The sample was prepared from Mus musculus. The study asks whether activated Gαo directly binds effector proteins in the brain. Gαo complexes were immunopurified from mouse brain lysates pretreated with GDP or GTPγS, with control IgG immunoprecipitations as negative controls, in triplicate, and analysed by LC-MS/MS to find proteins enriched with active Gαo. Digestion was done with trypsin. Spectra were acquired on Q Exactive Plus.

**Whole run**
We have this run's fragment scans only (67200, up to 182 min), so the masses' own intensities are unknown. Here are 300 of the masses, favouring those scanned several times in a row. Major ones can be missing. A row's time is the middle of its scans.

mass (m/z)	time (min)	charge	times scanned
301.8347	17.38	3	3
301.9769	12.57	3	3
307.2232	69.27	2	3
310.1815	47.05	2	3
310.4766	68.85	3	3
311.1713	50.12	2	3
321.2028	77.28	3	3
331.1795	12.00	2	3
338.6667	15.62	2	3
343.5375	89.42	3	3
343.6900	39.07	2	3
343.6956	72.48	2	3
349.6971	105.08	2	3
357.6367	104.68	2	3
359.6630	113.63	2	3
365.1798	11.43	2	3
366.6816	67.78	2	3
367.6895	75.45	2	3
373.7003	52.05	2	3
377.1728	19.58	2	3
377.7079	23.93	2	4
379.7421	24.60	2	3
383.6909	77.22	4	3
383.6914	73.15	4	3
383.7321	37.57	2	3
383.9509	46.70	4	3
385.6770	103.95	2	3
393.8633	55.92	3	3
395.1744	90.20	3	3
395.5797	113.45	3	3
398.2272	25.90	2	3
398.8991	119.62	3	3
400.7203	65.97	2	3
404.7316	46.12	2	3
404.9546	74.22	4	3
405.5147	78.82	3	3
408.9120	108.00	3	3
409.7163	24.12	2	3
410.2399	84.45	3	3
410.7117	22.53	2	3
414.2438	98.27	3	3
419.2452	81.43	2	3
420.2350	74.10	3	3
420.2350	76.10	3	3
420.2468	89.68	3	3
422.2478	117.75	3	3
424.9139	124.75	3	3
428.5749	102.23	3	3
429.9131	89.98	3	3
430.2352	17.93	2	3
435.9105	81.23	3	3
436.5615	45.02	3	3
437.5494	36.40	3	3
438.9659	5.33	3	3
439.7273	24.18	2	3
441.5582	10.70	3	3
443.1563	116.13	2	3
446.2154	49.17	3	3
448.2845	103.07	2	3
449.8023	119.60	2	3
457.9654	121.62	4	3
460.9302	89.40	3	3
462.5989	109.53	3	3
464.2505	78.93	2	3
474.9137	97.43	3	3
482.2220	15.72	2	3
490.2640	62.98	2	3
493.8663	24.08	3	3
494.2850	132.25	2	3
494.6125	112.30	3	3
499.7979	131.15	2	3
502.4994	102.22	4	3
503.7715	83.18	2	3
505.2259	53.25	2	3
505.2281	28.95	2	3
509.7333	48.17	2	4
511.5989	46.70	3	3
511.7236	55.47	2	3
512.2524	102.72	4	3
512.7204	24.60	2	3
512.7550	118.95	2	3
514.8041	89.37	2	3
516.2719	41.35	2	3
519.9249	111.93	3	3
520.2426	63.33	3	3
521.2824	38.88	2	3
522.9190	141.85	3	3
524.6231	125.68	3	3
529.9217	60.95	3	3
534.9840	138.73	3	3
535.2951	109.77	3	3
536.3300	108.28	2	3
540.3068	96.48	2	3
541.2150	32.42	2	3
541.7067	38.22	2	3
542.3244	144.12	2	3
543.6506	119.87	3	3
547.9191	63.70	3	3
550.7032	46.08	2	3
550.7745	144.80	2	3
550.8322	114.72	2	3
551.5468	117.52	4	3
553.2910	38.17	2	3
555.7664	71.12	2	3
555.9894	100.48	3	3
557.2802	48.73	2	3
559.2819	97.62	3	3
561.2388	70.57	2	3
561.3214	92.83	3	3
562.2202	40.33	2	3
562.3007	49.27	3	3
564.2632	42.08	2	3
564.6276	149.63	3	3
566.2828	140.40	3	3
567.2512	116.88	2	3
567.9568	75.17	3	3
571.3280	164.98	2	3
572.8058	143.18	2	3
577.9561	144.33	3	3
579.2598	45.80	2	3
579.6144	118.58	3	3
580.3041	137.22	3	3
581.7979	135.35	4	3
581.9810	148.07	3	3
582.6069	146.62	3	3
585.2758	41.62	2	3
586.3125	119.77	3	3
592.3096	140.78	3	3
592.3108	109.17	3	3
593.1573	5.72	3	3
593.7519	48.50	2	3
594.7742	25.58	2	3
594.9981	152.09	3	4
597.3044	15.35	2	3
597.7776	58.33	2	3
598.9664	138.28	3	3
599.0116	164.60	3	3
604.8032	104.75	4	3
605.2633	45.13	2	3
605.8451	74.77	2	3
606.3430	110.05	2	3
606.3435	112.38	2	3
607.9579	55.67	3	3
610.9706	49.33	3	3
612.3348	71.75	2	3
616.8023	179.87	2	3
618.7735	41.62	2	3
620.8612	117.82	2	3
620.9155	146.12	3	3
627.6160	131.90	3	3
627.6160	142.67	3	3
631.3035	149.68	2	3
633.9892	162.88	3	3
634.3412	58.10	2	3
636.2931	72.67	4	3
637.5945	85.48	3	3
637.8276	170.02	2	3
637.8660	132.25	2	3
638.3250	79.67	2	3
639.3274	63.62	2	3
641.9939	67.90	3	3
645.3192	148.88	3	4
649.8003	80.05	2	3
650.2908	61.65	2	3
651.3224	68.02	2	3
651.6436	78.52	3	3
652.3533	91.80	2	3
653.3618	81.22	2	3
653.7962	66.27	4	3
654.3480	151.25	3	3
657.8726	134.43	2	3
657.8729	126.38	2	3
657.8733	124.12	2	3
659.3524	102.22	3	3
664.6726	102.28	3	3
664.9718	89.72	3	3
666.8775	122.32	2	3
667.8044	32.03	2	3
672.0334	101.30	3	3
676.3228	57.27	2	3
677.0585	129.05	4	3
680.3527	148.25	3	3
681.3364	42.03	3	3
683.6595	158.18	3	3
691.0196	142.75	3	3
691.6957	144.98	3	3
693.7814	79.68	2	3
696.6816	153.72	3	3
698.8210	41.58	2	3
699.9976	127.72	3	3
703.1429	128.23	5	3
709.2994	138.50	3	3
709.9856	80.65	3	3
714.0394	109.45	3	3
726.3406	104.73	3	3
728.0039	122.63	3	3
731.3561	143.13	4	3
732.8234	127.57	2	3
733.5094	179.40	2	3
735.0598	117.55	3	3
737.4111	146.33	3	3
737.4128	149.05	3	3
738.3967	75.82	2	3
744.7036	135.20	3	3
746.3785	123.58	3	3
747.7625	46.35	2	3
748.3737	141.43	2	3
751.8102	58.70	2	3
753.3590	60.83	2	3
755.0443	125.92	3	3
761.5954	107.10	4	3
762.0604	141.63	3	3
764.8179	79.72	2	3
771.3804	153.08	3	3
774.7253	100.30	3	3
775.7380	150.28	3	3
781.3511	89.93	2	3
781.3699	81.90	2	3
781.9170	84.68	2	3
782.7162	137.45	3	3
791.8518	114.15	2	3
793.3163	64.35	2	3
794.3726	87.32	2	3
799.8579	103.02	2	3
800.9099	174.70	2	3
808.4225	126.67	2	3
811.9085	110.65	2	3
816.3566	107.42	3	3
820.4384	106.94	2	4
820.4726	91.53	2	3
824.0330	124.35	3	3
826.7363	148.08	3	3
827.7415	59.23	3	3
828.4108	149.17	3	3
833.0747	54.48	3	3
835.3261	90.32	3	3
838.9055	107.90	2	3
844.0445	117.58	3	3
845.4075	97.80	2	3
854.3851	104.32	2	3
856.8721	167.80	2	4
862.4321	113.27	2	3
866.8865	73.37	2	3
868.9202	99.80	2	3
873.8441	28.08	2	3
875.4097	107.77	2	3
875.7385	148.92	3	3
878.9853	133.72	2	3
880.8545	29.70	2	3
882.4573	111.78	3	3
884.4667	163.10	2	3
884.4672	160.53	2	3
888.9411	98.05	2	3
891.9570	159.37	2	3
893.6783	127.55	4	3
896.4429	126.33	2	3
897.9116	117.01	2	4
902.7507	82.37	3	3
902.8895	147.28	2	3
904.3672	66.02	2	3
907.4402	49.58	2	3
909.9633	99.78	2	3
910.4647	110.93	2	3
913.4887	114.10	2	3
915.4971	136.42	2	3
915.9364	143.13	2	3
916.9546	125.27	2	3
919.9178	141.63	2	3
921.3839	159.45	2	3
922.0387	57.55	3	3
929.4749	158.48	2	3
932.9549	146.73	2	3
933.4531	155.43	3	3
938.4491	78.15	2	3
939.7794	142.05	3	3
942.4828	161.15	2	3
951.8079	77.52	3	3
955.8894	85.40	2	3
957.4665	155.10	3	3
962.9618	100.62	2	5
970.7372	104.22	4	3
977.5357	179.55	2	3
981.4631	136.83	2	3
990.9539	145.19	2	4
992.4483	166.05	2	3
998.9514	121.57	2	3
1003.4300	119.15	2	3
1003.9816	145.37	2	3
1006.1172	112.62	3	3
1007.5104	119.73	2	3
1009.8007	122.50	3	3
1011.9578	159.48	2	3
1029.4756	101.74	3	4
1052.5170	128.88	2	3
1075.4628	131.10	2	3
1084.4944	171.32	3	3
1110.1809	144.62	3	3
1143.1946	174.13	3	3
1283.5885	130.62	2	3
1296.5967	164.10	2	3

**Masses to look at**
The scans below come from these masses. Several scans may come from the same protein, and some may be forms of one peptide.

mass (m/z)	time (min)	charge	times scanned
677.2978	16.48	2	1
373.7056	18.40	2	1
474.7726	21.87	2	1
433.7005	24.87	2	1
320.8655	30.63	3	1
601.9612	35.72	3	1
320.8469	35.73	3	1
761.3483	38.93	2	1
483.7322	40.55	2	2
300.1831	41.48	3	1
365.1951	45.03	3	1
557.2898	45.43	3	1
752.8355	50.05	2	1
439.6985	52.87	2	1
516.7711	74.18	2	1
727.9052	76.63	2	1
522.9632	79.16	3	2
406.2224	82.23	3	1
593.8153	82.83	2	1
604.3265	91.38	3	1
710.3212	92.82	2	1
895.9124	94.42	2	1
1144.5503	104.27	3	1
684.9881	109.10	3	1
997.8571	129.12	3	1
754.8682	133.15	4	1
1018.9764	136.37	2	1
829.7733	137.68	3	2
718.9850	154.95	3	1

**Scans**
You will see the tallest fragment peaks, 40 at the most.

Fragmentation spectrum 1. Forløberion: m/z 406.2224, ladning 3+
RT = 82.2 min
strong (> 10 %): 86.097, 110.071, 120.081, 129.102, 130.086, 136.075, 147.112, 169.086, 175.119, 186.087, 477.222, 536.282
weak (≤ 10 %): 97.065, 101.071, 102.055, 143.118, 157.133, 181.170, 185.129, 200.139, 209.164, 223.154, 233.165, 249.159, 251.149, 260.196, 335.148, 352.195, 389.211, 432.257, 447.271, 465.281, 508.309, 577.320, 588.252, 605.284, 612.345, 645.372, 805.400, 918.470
Peak annotations:
m/z 86.097: imm. L/I
m/z 110.071: imm. H
m/z 120.081: imm. F
m/z 129.102: y1-H2O
m/z 130.086: y1-NH3
m/z 147.112: y1
m/z 157.133: a2
m/z 185.129: b2
m/z 186.087: int. AN
m/z 260.196: y2
m/z 508.309: y4
m/z 645.372: y5
m/z 805.400: y6
m/z 918.470: y7
Leading candidate: IANLC(cam)HTFIK
ID confidence: 0.99

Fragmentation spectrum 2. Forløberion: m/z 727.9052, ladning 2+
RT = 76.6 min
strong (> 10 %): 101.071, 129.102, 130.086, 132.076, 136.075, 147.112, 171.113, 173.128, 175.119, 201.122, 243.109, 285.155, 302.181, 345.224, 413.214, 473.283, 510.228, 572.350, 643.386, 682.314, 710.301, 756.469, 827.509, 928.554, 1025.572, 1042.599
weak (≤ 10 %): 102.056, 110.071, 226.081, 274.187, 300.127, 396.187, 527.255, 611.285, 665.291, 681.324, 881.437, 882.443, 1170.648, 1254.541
Peak annotations:
m/z 101.071: imm. Q
m/z 171.113: b2
m/z 175.119: y1
m/z 243.109: int. NQ
m/z 274.187: y2
m/z 285.155: b3
m/z 300.127: int. GNQ
m/z 345.224: y3
m/z 396.187: b4-NH3
m/z 413.214: b4
m/z 473.283: y4
m/z 510.228: b5-NH3
m/z 527.255: b5
m/z 572.350: y5
m/z 643.386: y6
m/z 681.324: b7-H2O
m/z 682.314: b7-NH3
m/z 756.469: y7
m/z 827.509: y8
m/z 928.554: y9
m/z 1025.572: y10-NH3
m/z 1042.599: y10
m/z 1170.648: y11
Leading candidate: LGNQNTALAVQAVR
ID confidence: 0.99

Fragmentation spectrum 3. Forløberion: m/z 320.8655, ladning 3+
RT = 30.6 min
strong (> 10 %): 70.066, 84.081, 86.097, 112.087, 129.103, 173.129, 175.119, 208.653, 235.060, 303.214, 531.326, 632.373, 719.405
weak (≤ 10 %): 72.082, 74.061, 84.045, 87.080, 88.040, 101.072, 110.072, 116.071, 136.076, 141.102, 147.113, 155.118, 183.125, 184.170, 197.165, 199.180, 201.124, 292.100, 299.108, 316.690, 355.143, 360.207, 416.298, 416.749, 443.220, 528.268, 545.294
Peak annotations:
m/z 74.061: imm. T
m/z 84.081: imm. K-NH3
m/z 86.097: imm. L/I
m/z 88.040: imm. D
m/z 112.087: imm. R-NH3
m/z 173.129: int. LS-CO
m/z 175.119: y1
m/z 201.124: int. LS
m/z 208.653: y3²⁺
m/z 303.214: y2
m/z 316.690: y5²⁺
m/z 360.207: y6²⁺
m/z 416.298: y3
m/z 416.749: y7²⁺
m/z 528.268: b5-NH3
m/z 531.326: y4
m/z 545.294: b5
m/z 632.373: y5
m/z 719.405: y6
Leading candidate: KLSTDLKR
ID confidence: 0.99

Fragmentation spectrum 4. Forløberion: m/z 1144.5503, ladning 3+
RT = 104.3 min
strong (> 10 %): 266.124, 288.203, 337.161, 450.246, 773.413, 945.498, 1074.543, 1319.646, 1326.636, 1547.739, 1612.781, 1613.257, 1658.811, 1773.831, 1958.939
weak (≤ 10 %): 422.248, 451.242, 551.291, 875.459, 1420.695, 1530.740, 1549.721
Peak annotations:
m/z 266.124: b3
m/z 288.203: y2
m/z 337.161: b4
m/z 422.248: a5
m/z 450.246: b5
m/z 551.291: b6
m/z 773.413: y7
m/z 945.498: y9
m/z 1074.543: y10
m/z 1319.646: y13
m/z 1326.636: b14
m/z 1547.739: y15
m/z 1658.811: b17
m/z 1773.831: y17
m/z 1958.939: y19
Leading candidate: AHGALTSDNSGTTLFGKPEPMSSAEATPTASEIR
ID confidence: 0.90

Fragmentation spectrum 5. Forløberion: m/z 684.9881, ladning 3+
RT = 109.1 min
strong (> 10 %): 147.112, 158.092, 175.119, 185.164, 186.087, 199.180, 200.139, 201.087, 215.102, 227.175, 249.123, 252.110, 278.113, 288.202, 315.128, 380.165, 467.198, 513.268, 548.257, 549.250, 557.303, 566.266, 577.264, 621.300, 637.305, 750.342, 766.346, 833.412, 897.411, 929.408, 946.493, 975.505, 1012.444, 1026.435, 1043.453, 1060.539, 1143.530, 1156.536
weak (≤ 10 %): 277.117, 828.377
Peak annotations:
m/z 158.092: y1-NH3
m/z 175.119: y1
m/z 201.087: int. AE
m/z 249.123: int. FE-CO
m/z 252.110: b2
m/z 277.117: int. FE
m/z 278.113: int. YN
m/z 288.202: y2
m/z 380.165: b3
m/z 467.198: b4
m/z 548.257: b5-H2O
m/z 557.303: y5-CH4SO
m/z 566.266: b5
m/z 621.300: y5
m/z 637.305: b6
m/z 750.342: y6
m/z 766.346: b7
m/z 833.412: y7-CH4SO
m/z 897.411: y7
m/z 929.408: b8
m/z 946.493: y8-CH4SO
m/z 1043.453: b9
m/z 1060.539: y9-CH4SO
m/z 1156.536: b10
Leading candidate: NHQSVAEYNIFEGM(ox)ELR
ID confidence: 0.99

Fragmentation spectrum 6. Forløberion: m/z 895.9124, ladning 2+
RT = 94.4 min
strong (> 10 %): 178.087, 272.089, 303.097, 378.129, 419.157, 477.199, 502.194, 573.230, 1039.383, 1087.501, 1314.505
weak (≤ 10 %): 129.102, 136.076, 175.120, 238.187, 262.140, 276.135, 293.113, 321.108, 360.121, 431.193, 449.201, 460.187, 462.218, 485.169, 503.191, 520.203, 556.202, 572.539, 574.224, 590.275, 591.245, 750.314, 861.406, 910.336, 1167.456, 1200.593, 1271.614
Peak annotations:
m/z 175.120: y1
m/z 272.089: b2
m/z 419.157: b3
m/z 502.194: b4-H2O
m/z 520.203: b4
m/z 573.230: b5-H2O
m/z 574.224: b5-NH3
m/z 591.245: b5
m/z 861.406: y8
m/z 1087.501: y10
m/z 1200.593: y11
m/z 1271.614: y12
Leading candidate: (ac)-DNFTAIPEGTNGVEER
ID confidence: 0.40

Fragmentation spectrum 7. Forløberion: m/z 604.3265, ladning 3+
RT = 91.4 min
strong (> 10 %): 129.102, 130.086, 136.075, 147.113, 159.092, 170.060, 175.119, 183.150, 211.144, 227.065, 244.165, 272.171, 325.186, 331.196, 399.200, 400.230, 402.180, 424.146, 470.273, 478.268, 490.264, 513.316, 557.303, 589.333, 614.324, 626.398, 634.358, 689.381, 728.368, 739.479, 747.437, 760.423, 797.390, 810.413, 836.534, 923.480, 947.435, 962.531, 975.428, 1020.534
Peak annotations:
m/z 175.119: y1
m/z 183.150: int. PL-CO
m/z 211.144: int. PL
m/z 272.171: y2
m/z 400.230: y3
m/z 470.273: b4
m/z 513.316: y4
m/z 557.303: b5
m/z 614.324: b6
m/z 626.398: y5
m/z 728.368: b7
m/z 739.479: y6
m/z 810.413: b15-NH3²⁺
m/z 836.534: y7
m/z 947.435: a9
m/z 975.428: b9
Leading candidate: RAELSGNC(cam)SPLLIQPR
ID confidence: 0.99

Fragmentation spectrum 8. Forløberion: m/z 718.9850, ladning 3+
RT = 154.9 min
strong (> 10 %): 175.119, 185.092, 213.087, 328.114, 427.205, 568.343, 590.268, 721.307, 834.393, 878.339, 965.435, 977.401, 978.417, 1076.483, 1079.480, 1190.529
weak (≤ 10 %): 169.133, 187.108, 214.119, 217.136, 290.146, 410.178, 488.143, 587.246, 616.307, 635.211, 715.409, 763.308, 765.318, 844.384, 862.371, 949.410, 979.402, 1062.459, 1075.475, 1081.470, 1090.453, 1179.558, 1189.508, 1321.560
Peak annotations:
m/z 175.119: y1
m/z 185.092: a2
m/z 213.087: b2
m/z 214.119: int. VN
m/z 290.146: y2
m/z 328.114: b3
m/z 410.178: y3-NH3
m/z 427.205: y3
m/z 488.143: b4
m/z 587.246: b10-NH3²⁺
m/z 590.268: y4
m/z 635.211: b5
m/z 721.307: y5
m/z 763.308: b6
m/z 834.393: y6
m/z 878.339: b7
m/z 949.410: a8
m/z 965.435: y7
m/z 977.401: b8
m/z 1062.459: y8-NH3
m/z 1076.483: b9
m/z 1079.480: y8
m/z 1321.560: b11
Leading candidate: DPDC(cam)FKDVVNMLMYHDR
ID confidence: 0.99

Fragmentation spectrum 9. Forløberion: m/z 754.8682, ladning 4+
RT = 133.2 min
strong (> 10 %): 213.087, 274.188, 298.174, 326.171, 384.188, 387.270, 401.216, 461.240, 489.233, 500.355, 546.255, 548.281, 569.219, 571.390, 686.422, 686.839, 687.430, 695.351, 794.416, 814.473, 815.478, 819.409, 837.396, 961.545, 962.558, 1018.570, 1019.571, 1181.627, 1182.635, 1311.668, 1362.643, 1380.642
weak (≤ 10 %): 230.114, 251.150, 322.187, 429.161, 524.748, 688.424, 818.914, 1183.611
Peak annotations:
m/z 384.188: y3-NH3
m/z 401.216: y3
m/z 429.161: int. PDTD
m/z 524.748: b10²⁺
m/z 548.281: y4
m/z 686.839: b13-H2O²⁺
m/z 695.351: y5
m/z 794.416: y6
m/z 818.914: b15²⁺
m/z 837.396: b8
m/z 1362.643: y12-H2O
m/z 1380.642: y12
Leading candidate: RPSGSQHSPNLQTFVPDTDGTVFFPER
ID confidence: 0.90

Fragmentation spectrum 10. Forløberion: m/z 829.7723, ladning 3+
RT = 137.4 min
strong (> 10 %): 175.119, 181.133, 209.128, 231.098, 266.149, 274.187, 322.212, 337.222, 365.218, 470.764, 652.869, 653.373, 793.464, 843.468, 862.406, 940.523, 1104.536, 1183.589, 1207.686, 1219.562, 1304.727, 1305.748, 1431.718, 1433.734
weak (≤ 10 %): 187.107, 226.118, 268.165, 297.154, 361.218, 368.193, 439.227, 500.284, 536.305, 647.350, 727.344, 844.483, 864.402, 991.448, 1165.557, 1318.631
Peak annotations:
m/z 175.119: y1
m/z 187.107: b2
m/z 226.118: int. PQ
m/z 266.149: int. APP
m/z 268.165: int. PAV
m/z 274.187: y2
m/z 297.154: int. PQA
m/z 365.218: int. PPAV
m/z 368.193: int. PQAA
m/z 439.227: int. PQAAA
m/z 470.764: y8²⁺
m/z 500.284: y4
m/z 647.350: y5
m/z 652.869: y12²⁺
m/z 653.373: y12²⁺+i
m/z 727.344: b8-H2O
m/z 843.468: y7
m/z 940.523: y8
m/z 1165.557: b13-H2O
m/z 1183.589: b13
m/z 1207.686: y11
m/z 1304.727: y12
Leading candidate: SVATGPMTPQAAAPPAVPPVFPEVR
ID confidence: 0.90

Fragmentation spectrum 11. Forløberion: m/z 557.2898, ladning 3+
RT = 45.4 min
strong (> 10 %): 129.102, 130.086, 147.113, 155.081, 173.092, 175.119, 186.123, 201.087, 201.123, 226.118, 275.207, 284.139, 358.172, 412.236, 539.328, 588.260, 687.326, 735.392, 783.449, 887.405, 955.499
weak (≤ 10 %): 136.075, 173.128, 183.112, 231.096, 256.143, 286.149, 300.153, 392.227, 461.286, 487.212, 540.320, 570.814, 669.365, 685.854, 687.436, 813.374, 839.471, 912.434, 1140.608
Peak annotations:
m/z 129.102: y1-H2O
m/z 130.086: y1-NH3
m/z 147.113: y1
m/z 173.092: a2
m/z 173.128: int. VT-CO
m/z 183.112: int. VT-H2O
m/z 186.123: int. GK
m/z 201.087: b2
m/z 201.123: int. VT
m/z 226.118: int. PQ
m/z 231.096: int. TE
m/z 256.143: int. PW-CO
m/z 275.207: y2
m/z 284.139: int. PW
m/z 300.153: b3
m/z 358.172: int. GKGD
m/z 392.227: y6²⁺
m/z 412.236: int. PWK
m/z 461.286: y3
m/z 570.814: y10²⁺
m/z 669.365: y5-NH3
m/z 685.854: y12²⁺
m/z 735.392: y13²⁺
m/z 783.449: y6
m/z 887.405: b9
m/z 955.499: y8
m/z 1140.608: y10
Leading candidate: AEVTEGKGDPQPWKK
ID confidence: 0.99

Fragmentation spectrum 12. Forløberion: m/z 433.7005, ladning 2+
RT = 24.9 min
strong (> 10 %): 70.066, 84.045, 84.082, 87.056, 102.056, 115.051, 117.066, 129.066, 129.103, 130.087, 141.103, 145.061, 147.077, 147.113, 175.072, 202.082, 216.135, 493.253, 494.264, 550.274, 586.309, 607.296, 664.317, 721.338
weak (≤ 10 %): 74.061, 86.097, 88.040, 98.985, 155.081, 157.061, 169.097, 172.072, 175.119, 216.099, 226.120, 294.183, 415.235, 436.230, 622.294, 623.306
Peak annotations:
m/z 84.045: imm. E-H2O
m/z 84.082: imm. K-NH3
m/z 86.097: imm. L/I
m/z 87.056: a1
m/z 102.056: imm. E
m/z 129.103: y1-H2O
m/z 130.087: y1-NH3
m/z 147.113: y1
m/z 216.099: a2
m/z 494.264: y4
m/z 623.306: y5
Leading candidate: NEESM(ox)LK
ID confidence: 0.90

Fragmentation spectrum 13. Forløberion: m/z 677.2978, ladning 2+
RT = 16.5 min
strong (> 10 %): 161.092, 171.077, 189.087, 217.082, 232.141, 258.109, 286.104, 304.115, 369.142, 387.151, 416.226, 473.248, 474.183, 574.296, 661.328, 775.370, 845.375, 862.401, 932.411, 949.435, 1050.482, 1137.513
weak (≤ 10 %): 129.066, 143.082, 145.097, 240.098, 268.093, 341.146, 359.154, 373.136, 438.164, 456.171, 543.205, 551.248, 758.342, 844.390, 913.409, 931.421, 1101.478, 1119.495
Peak annotations:
m/z 189.087: a2
m/z 217.082: b2
m/z 232.141: y2
m/z 286.104: b3-H2O
m/z 304.115: b3
m/z 387.151: b4-H2O
m/z 416.226: y4
m/z 473.248: y5
m/z 474.183: b5-H2O
m/z 574.296: y6
m/z 661.328: y7
m/z 758.342: y8-NH3
m/z 775.370: y8
m/z 844.390: y9-H2O
m/z 845.375: y9-NH3
m/z 862.401: y9
m/z 931.421: y10-H2O
m/z 932.411: y10-NH3
m/z 949.435: y10
m/z 1050.482: y11
m/z 1119.495: y12-H2O
m/z 1137.513: y12
Leading candidate: TDSTSSNSTGPSGR
ID confidence: 0.99

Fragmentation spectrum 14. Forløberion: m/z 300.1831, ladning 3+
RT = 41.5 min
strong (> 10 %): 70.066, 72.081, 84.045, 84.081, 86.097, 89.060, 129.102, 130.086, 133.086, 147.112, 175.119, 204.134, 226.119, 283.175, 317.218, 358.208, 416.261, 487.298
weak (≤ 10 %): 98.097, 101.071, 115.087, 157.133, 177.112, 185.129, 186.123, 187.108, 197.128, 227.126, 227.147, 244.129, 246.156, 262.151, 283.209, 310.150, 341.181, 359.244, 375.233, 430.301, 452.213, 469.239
Peak annotations:
m/z 70.066: imm. P
m/z 84.045: imm. Q-NH3
m/z 84.081: imm. K-NH3
m/z 86.097: imm. L/I
m/z 101.071: imm. Q
m/z 129.102: y1-H2O
m/z 130.086: y1-NH3
m/z 147.112: y1
m/z 186.123: y2-H2O
m/z 187.108: y2-NH3
m/z 204.134: y2
m/z 226.119: b2-H2O
m/z 244.129: b2
m/z 317.218: y3
m/z 341.181: b3
m/z 430.301: y4
m/z 452.213: b4-NH3
m/z 469.239: b4
Leading candidate: KDPQLLGK
ID confidence: 0.99

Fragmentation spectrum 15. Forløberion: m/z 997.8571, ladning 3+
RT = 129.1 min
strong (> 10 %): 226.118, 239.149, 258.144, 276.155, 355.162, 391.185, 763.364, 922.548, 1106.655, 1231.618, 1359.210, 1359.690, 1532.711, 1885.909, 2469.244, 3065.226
Peak annotations:
m/z 226.118: int. PQ
m/z 239.149: b2-NH3
m/z 258.144: y2-H2O
m/z 276.155: y2
m/z 355.162: int. PQE
m/z 391.185: y3
m/z 763.364: y6
m/z 922.548: b10
m/z 1106.655: b12
m/z 1359.690: y26-H2O²⁺
m/z 1885.909: y16
Leading candidate: VRPGSVLAAALAPQEATEPVRDVSWDEK
ID confidence: 0.60

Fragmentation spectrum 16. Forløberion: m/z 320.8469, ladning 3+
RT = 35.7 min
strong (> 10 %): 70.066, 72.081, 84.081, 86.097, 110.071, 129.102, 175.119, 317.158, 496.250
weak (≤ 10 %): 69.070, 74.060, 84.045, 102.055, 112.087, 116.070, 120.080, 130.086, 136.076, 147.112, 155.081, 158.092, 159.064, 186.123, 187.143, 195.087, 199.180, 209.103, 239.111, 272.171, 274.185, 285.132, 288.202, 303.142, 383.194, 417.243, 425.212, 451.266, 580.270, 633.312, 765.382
Peak annotations:
m/z 74.060: imm. T
m/z 86.097: imm. L/I
m/z 110.071: imm. H
m/z 112.087: imm. R-NH3
m/z 136.076: imm. Y
m/z 158.092: y1-NH3
m/z 175.119: y1
m/z 199.180: a2
m/z 209.103: int. HA
m/z 239.111: int. TH
m/z 317.158: y5²⁺
m/z 425.212: y3
m/z 496.250: y4
m/z 633.312: y5
Leading candidate: ILTHAYSR
ID confidence: 0.99

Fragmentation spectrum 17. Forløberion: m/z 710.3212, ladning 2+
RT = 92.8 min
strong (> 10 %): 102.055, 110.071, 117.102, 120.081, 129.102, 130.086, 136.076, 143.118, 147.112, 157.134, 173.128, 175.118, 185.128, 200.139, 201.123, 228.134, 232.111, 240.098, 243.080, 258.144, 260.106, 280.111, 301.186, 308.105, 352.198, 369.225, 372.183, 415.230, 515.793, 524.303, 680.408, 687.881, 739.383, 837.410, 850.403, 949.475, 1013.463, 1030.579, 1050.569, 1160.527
Peak annotations:
m/z 120.081: imm. F
m/z 129.102: y1-H2O
m/z 130.086: y1-NH3
m/z 136.076: imm. Y
m/z 147.112: y1
m/z 232.111: a2
m/z 260.106: b2
m/z 301.186: y3
m/z 415.230: y4
m/z 850.403: y8
m/z 1013.463: y9
m/z 1160.527: y10
Leading candidate: VC(cam)FYSNSFNPGK
ID confidence: 0.99

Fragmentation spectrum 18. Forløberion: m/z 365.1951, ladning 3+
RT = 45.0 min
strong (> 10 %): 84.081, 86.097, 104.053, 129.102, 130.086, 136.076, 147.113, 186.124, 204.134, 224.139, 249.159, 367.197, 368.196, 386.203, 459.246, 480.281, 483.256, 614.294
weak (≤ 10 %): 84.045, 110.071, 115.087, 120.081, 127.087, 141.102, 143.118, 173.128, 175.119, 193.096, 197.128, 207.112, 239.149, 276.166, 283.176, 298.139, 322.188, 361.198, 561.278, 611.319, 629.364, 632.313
Peak annotations:
m/z 84.045: imm. E-H2O
m/z 84.081: imm. K-NH3
m/z 86.097: imm. L/I
m/z 104.053: imm. M
m/z 120.081: b3-H2O²⁺
m/z 129.102: y1-H2O
m/z 130.086: y1-NH3
m/z 136.076: imm. Y
m/z 147.113: y1
m/z 186.124: b2
m/z 204.134: y2
m/z 239.149: b3-H2O
m/z 298.139: int. AEP
m/z 367.197: y3
m/z 368.196: b4-H2O
m/z 386.203: b4
m/z 480.281: y4
m/z 483.256: b5
m/z 611.319: y5
m/z 614.294: b6
Leading candidate: GKAEPMIYGK
ID confidence: 0.99

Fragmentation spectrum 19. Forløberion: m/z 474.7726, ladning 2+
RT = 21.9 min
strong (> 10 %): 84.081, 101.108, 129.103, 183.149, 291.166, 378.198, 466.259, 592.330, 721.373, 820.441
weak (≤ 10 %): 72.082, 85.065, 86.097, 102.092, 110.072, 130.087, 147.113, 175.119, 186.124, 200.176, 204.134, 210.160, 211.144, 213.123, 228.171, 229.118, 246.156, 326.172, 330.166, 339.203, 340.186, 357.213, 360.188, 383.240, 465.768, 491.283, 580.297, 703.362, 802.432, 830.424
Peak annotations:
m/z 72.082: imm. V
m/z 84.081: imm. K-NH3
m/z 86.097: imm. L/I
m/z 101.108: a1
m/z 129.103: y1-H2O
m/z 130.087: y1-NH3
m/z 147.113: y1
m/z 186.124: y2-H2O
m/z 200.176: a2
m/z 204.134: y2
m/z 210.160: b2-H2O
m/z 211.144: b2-NH3
m/z 228.171: b2
m/z 229.118: int. VE
m/z 291.166: y3
m/z 330.166: int. VET
m/z 339.203: b3-H2O
m/z 340.186: b3-NH3
m/z 357.213: b3
m/z 360.188: y4-H2O
m/z 378.198: y4
m/z 465.768: precursor-H2O²⁺
m/z 466.259: precursor-NH3²⁺
m/z 491.283: y5
m/z 592.330: y6
m/z 703.362: y7-H2O
m/z 721.373: y7
m/z 802.432: b8
m/z 820.441: y8
Leading candidate: KVETISSGK
ID confidence: 0.99

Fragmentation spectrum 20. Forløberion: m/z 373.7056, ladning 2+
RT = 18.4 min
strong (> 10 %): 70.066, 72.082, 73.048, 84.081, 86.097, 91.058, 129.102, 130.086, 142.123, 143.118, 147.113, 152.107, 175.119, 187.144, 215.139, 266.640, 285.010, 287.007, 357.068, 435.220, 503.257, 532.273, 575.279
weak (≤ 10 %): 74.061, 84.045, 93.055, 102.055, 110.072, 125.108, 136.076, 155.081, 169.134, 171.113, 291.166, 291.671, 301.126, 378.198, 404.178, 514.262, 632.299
Peak annotations:
m/z 70.066: imm. P
m/z 74.061: imm. T
m/z 84.081: imm. K-NH3
m/z 86.097: imm. L/I
m/z 129.102: y1-H2O
m/z 130.086: y1-NH3
m/z 147.113: y1
m/z 155.081: int. PG
m/z 187.144: a2
m/z 215.139: b2
m/z 266.640: y6²⁺
m/z 291.166: y3
m/z 378.198: y4
m/z 435.220: y5
m/z 514.262: y6-H2O
m/z 532.273: y6
Leading candidate: LTPGSSGK
ID confidence: 0.99

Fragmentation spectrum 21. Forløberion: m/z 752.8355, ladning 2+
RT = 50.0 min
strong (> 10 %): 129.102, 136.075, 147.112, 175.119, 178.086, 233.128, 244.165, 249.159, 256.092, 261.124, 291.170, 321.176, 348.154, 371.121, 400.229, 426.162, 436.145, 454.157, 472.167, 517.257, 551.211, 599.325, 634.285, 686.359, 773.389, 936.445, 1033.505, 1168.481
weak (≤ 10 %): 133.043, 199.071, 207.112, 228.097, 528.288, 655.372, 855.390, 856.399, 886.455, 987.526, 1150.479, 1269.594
Peak annotations:
m/z 136.075: imm. Y
m/z 175.119: y1
m/z 199.071: b2
m/z 233.128: int. PY-CO
m/z 261.124: int. PY
m/z 348.154: int. PYS
m/z 371.121: b4
m/z 400.229: y3
m/z 454.157: b5-H2O
m/z 472.167: b5
m/z 517.257: y9²⁺
m/z 528.288: y4
m/z 551.211: b6-H2O
m/z 599.325: y5
m/z 634.285: int. PYSSAQ
m/z 686.359: y6
m/z 773.389: y7
m/z 936.445: y8
m/z 1033.505: y9
Leading candidate: (pyro)-QSDGTPYSSAQPQR
ID confidence: 0.99

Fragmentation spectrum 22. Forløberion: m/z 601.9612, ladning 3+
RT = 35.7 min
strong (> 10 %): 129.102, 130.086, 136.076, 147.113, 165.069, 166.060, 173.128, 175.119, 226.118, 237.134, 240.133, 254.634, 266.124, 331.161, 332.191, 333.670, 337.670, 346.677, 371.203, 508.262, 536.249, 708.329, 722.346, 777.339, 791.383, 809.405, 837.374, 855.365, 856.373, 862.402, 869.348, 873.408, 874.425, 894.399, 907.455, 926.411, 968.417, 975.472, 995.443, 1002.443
Peak annotations:
m/z 129.102: y1-H2O
m/z 130.086: y1-NH3
m/z 147.113: y1
m/z 254.634: b4²⁺
m/z 346.677: b6-H2O²⁺
m/z 371.203: b3
m/z 508.262: b4
m/z 708.329: y13-H2O²⁺
m/z 722.346: y6
m/z 837.374: y7
m/z 894.399: y8
m/z 995.443: y9
Leading candidate: RVDHTTVTGN(deam)MQTSQK
ID confidence: 0.80

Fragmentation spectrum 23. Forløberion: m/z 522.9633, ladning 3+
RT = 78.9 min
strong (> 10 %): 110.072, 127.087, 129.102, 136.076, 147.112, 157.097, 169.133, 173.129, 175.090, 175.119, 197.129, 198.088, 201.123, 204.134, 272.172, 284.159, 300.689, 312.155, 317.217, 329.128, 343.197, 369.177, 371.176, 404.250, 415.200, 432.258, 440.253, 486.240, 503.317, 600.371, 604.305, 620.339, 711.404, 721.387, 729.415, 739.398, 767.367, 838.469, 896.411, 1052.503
Peak annotations:
m/z 129.102: y1-H2O
m/z 147.112: y1
m/z 204.134: y2
m/z 284.159: int. PVS
m/z 300.689: y6²⁺
m/z 312.155: int. VDP
m/z 317.217: y3
m/z 343.197: b3
m/z 404.250: y4
m/z 440.253: b4
m/z 503.317: y5
m/z 600.371: y6
m/z 620.339: b6-H2O
m/z 711.404: y7-H2O
m/z 721.387: b7-H2O
m/z 729.415: y7
m/z 739.398: b7
m/z 838.469: b8
Leading candidate: KVDPPTTVEPVSLGK
ID confidence: 0.99

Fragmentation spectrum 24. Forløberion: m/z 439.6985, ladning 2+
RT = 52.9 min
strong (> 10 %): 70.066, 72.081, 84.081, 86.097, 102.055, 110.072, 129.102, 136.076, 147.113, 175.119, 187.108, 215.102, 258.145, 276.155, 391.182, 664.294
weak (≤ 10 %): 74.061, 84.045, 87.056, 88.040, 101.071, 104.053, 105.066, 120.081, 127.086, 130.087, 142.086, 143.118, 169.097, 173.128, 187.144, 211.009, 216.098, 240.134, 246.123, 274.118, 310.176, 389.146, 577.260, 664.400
Peak annotations:
m/z 72.081: imm. V
m/z 84.045: imm. E-H2O
m/z 84.081: imm. K-NH3
m/z 88.040: a1
m/z 102.055: imm. E
m/z 129.102: y1-H2O
m/z 130.087: y1-NH3
m/z 147.113: y1
m/z 187.108: a2
m/z 215.102: b2
m/z 246.123: int. SW-CO
m/z 258.145: y2-H2O
m/z 274.118: int. SW
m/z 276.155: y2
m/z 389.146: int. SWD
m/z 391.182: y3
m/z 577.260: y4
m/z 664.294: y5
Leading candidate: DVSWDEK
ID confidence: 0.99

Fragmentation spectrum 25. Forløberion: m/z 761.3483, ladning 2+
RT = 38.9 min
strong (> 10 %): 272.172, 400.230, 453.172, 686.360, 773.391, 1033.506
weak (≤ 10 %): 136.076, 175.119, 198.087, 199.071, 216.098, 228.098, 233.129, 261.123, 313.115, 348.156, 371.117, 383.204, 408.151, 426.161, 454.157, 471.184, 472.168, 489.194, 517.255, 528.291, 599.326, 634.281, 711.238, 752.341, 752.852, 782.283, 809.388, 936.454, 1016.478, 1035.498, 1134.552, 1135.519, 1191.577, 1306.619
Relative to scan 21, the neutral mass is about 17.03 Da heavier. Shared peaks include that scan's y3, y4, y5, y6, y7, y8, y9 and y9²⁺. Moved by the same mass: that scan's b2 to 216.098, b5 to 489.194.
Peak annotations:
m/z 136.076: imm. Y
m/z 175.119: y1
m/z 198.087: b2-H2O
m/z 199.071: b2-NH3
m/z 216.098: b2
m/z 233.129: int. PY-CO
m/z 261.123: int. PY
m/z 313.115: b3-H2O
m/z 348.156: int. PYS
m/z 371.117: b4-NH3
m/z 383.204: y3-NH3
m/z 400.230: y3
m/z 471.184: b5-H2O
m/z 472.168: b5-NH3
m/z 489.194: b5
m/z 517.255: y9²⁺
m/z 528.291: y4
m/z 599.326: y5
m/z 634.281: int. PYSSAQ
m/z 686.360: y6
m/z 752.341: precursor-H2O²⁺
m/z 773.391: y7
m/z 936.454: y8
m/z 1016.478: y9-NH3
m/z 1033.506: y9
m/z 1134.552: y10
m/z 1191.577: y11
Leading candidate: QSDGTPYSSAQPQR
ID confidence: 0.99

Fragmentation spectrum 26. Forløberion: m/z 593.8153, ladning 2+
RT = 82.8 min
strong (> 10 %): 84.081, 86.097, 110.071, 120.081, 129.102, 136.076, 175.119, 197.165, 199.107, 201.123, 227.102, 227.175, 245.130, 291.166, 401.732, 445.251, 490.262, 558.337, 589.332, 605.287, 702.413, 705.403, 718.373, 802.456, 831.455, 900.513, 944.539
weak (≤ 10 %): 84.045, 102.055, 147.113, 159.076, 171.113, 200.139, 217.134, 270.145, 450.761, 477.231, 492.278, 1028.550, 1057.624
Peak annotations:
m/z 84.045: imm. E-H2O
m/z 86.097: imm. L/I
m/z 102.055: imm. E
m/z 120.081: imm. F
m/z 159.076: b2
m/z 175.119: y1
m/z 401.732: y7²⁺
m/z 445.251: y4
m/z 558.337: y5
m/z 705.403: y6
m/z 802.456: y7
m/z 1028.550: y9
Leading candidate: GTPEPFLAQAR
ID confidence: 0.99

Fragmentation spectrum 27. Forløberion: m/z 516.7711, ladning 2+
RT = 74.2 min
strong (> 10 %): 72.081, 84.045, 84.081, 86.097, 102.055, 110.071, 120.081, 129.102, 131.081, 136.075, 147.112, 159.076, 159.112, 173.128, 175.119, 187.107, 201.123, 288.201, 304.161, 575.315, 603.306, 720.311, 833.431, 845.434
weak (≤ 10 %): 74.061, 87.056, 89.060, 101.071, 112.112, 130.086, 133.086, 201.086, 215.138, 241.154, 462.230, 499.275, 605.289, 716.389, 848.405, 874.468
Peak annotations:
m/z 86.097: imm. L/I
m/z 131.081: a2
m/z 159.076: b2
m/z 175.119: y1
m/z 462.230: y4
m/z 575.315: y5
m/z 874.468: y8
Leading candidate: SAADLISQ(deam)AR
ID confidence: 0.60

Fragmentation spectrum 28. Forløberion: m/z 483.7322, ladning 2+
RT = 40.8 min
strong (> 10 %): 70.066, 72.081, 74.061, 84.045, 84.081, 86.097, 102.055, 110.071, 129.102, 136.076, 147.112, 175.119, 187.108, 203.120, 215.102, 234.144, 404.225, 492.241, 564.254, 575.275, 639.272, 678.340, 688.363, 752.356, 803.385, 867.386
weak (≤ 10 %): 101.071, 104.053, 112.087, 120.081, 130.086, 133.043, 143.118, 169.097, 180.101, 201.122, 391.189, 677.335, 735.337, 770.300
Peak annotations:
m/z 72.081: imm. V
m/z 74.061: imm. T
m/z 84.045: imm. E-H2O
m/z 86.097: imm. L/I
m/z 102.055: imm. E
m/z 104.053: imm. M
m/z 112.087: imm. R-NH3
m/z 175.119: y1
m/z 187.108: a2
m/z 215.102: b2
m/z 391.189: y3
m/z 492.241: y4
m/z 575.275: y5-CH4SO
m/z 639.272: y5
m/z 688.363: y6-CH4SO
m/z 735.337: y6-NH3
m/z 752.356: y6
m/z 803.385: y7-CH4SO
m/z 867.386: y7
Leading candidate: VDLM(ox)TSER
ID confidence: 0.99

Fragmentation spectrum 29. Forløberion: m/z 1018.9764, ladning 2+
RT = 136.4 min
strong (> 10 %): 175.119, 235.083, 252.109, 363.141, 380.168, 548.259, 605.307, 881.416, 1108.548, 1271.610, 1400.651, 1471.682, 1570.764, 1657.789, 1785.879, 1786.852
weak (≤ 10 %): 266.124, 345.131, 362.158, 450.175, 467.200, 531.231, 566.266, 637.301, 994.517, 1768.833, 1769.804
Compared with scan 5, the neutral mass is about 16.00 Da lighter. Recurring here: scan 5's b2, b3, b4, b5, b6 and y1. Moved by the same mass: that scan's y5 to 605.307, y7 to 881.416.
Peak annotations:
m/z 175.119: y1
m/z 235.083: b2-NH3
m/z 252.109: b2
m/z 266.124: int. HQ
m/z 362.158: b3-H2O
m/z 363.141: b3-NH3
m/z 380.168: b3
m/z 450.175: b4-NH3
m/z 467.200: b4
m/z 548.259: b5-H2O
m/z 566.266: b5
m/z 605.307: y5
m/z 637.301: b6
m/z 881.416: y7
m/z 994.517: y8
m/z 1108.548: y9
m/z 1271.610: y10
m/z 1400.651: y11
m/z 1471.682: y12
m/z 1570.764: y13
m/z 1657.789: y14
m/z 1768.833: y15-NH3
Leading candidate: NHQSVAEYNIFEGMELR
ID confidence: 0.99

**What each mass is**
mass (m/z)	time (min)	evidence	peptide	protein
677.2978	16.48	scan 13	TDSTSSNSTGPSGR	Gprin1
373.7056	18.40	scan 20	LTPGSSGK	Gprin1
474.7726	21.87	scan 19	KVETISSGK	Gprin1
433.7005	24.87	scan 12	NEESM(ox)LK	Gprin1
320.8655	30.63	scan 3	KLSTDLKR	Agap3
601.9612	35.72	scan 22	RVDHTTVTGN(deam)MQTSQK (uncertain)	Gprin1, if the peptide is right
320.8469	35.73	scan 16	ILTHAYSR	Eif2b1
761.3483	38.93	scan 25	QSDGTPYSSAQPQR	Gprin1
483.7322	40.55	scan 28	VDLM(ox)TSER	Gprin1
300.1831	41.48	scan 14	KDPQLLGK	Gprin1
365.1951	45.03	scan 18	GKAEPMIYGK	Gprin1
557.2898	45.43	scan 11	AEVTEGKGDPQPWKK	Gprin1
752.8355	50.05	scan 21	(pyro)-QSDGTPYSSAQPQR	Gprin1
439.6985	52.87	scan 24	DVSWDEK	Gprin1
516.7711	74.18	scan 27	SAADLISQ(deam)AR (uncertain)	Dpysl3, if the peptide is right
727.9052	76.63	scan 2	LGNQNTALAVQAVR	Agap3
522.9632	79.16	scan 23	KVDPPTTVEPVSLGK	Gprin1
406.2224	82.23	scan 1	IANLC(cam)HTFIK	Eif2b1
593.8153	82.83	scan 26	GTPEPFLAQAR	Arhgap39
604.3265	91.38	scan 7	RAELSGNC(cam)SPLLIQPR	Arhgap39
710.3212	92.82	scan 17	VC(cam)FYSNSFNPGK	Ptk2b
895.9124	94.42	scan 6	(ac)-DNFTAIPEGTNGVEER (only a guess)	Dpysl3, if the peptide is right
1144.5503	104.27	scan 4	AHGALTSDNSGTTLFGKPEPMSSAEATPTASEIR	Gprin1
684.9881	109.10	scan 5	NHQSVAEYNIFEGM(ox)ELR	Dpysl3
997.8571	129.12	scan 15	VRPGSVLAAALAPQEATEPVRDVSWDEK (uncertain)	Gprin1, if the peptide is right
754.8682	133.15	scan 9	RPSGSQHSPNLQTFVPDTDGTVFFPER	Arhgap39
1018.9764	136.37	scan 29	NHQSVAEYNIFEGMELR	Dpysl3
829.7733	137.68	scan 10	SVATGPMTPQAAAPPAVPPVFPEVR	Gprin1
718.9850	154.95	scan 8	DPDC(cam)FKDVVNMLMYHDR	Pygb

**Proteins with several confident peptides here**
- Scans 1 and 16: 2 peptides of Translation initiation factor eIF2B subunit alpha (Eif2b1, Q99LC8). These scans cover residues 111-120 and 125-132 of its 305 residues.
- Scans 2 and 3: 2 peptides of Arf-GAP with GTPase, ANK repeat and PH domain-containing protein 3 (Agap3, Q8VHH5). These scans cover residues 252-259 and 655-668 of its 910 residues.
- Scans 4, 10, 11, 12, 13, 14, 18, 19, 20, 21, 23, 24, 25 and 28: 13 peptides of G protein-regulated inducer of neurite outgrowth 1 (Gprin1, Q3UNH4). These scans cover residues 65-98, 129-145, 193-201, 255-262, 303-310, 343-356, 452-466, 523-530, 601-615, 648-661, 788-812 and 834-840 of its 932 residues. Scans 15 and 22 may belong here too.
- Scans 7, 9 and 26: 3 peptides of Rho GTPase-activating protein 39 (Arhgap39, P59281). These scans cover residues 240-266, 274-289 and 541-551 of its 1107 residues.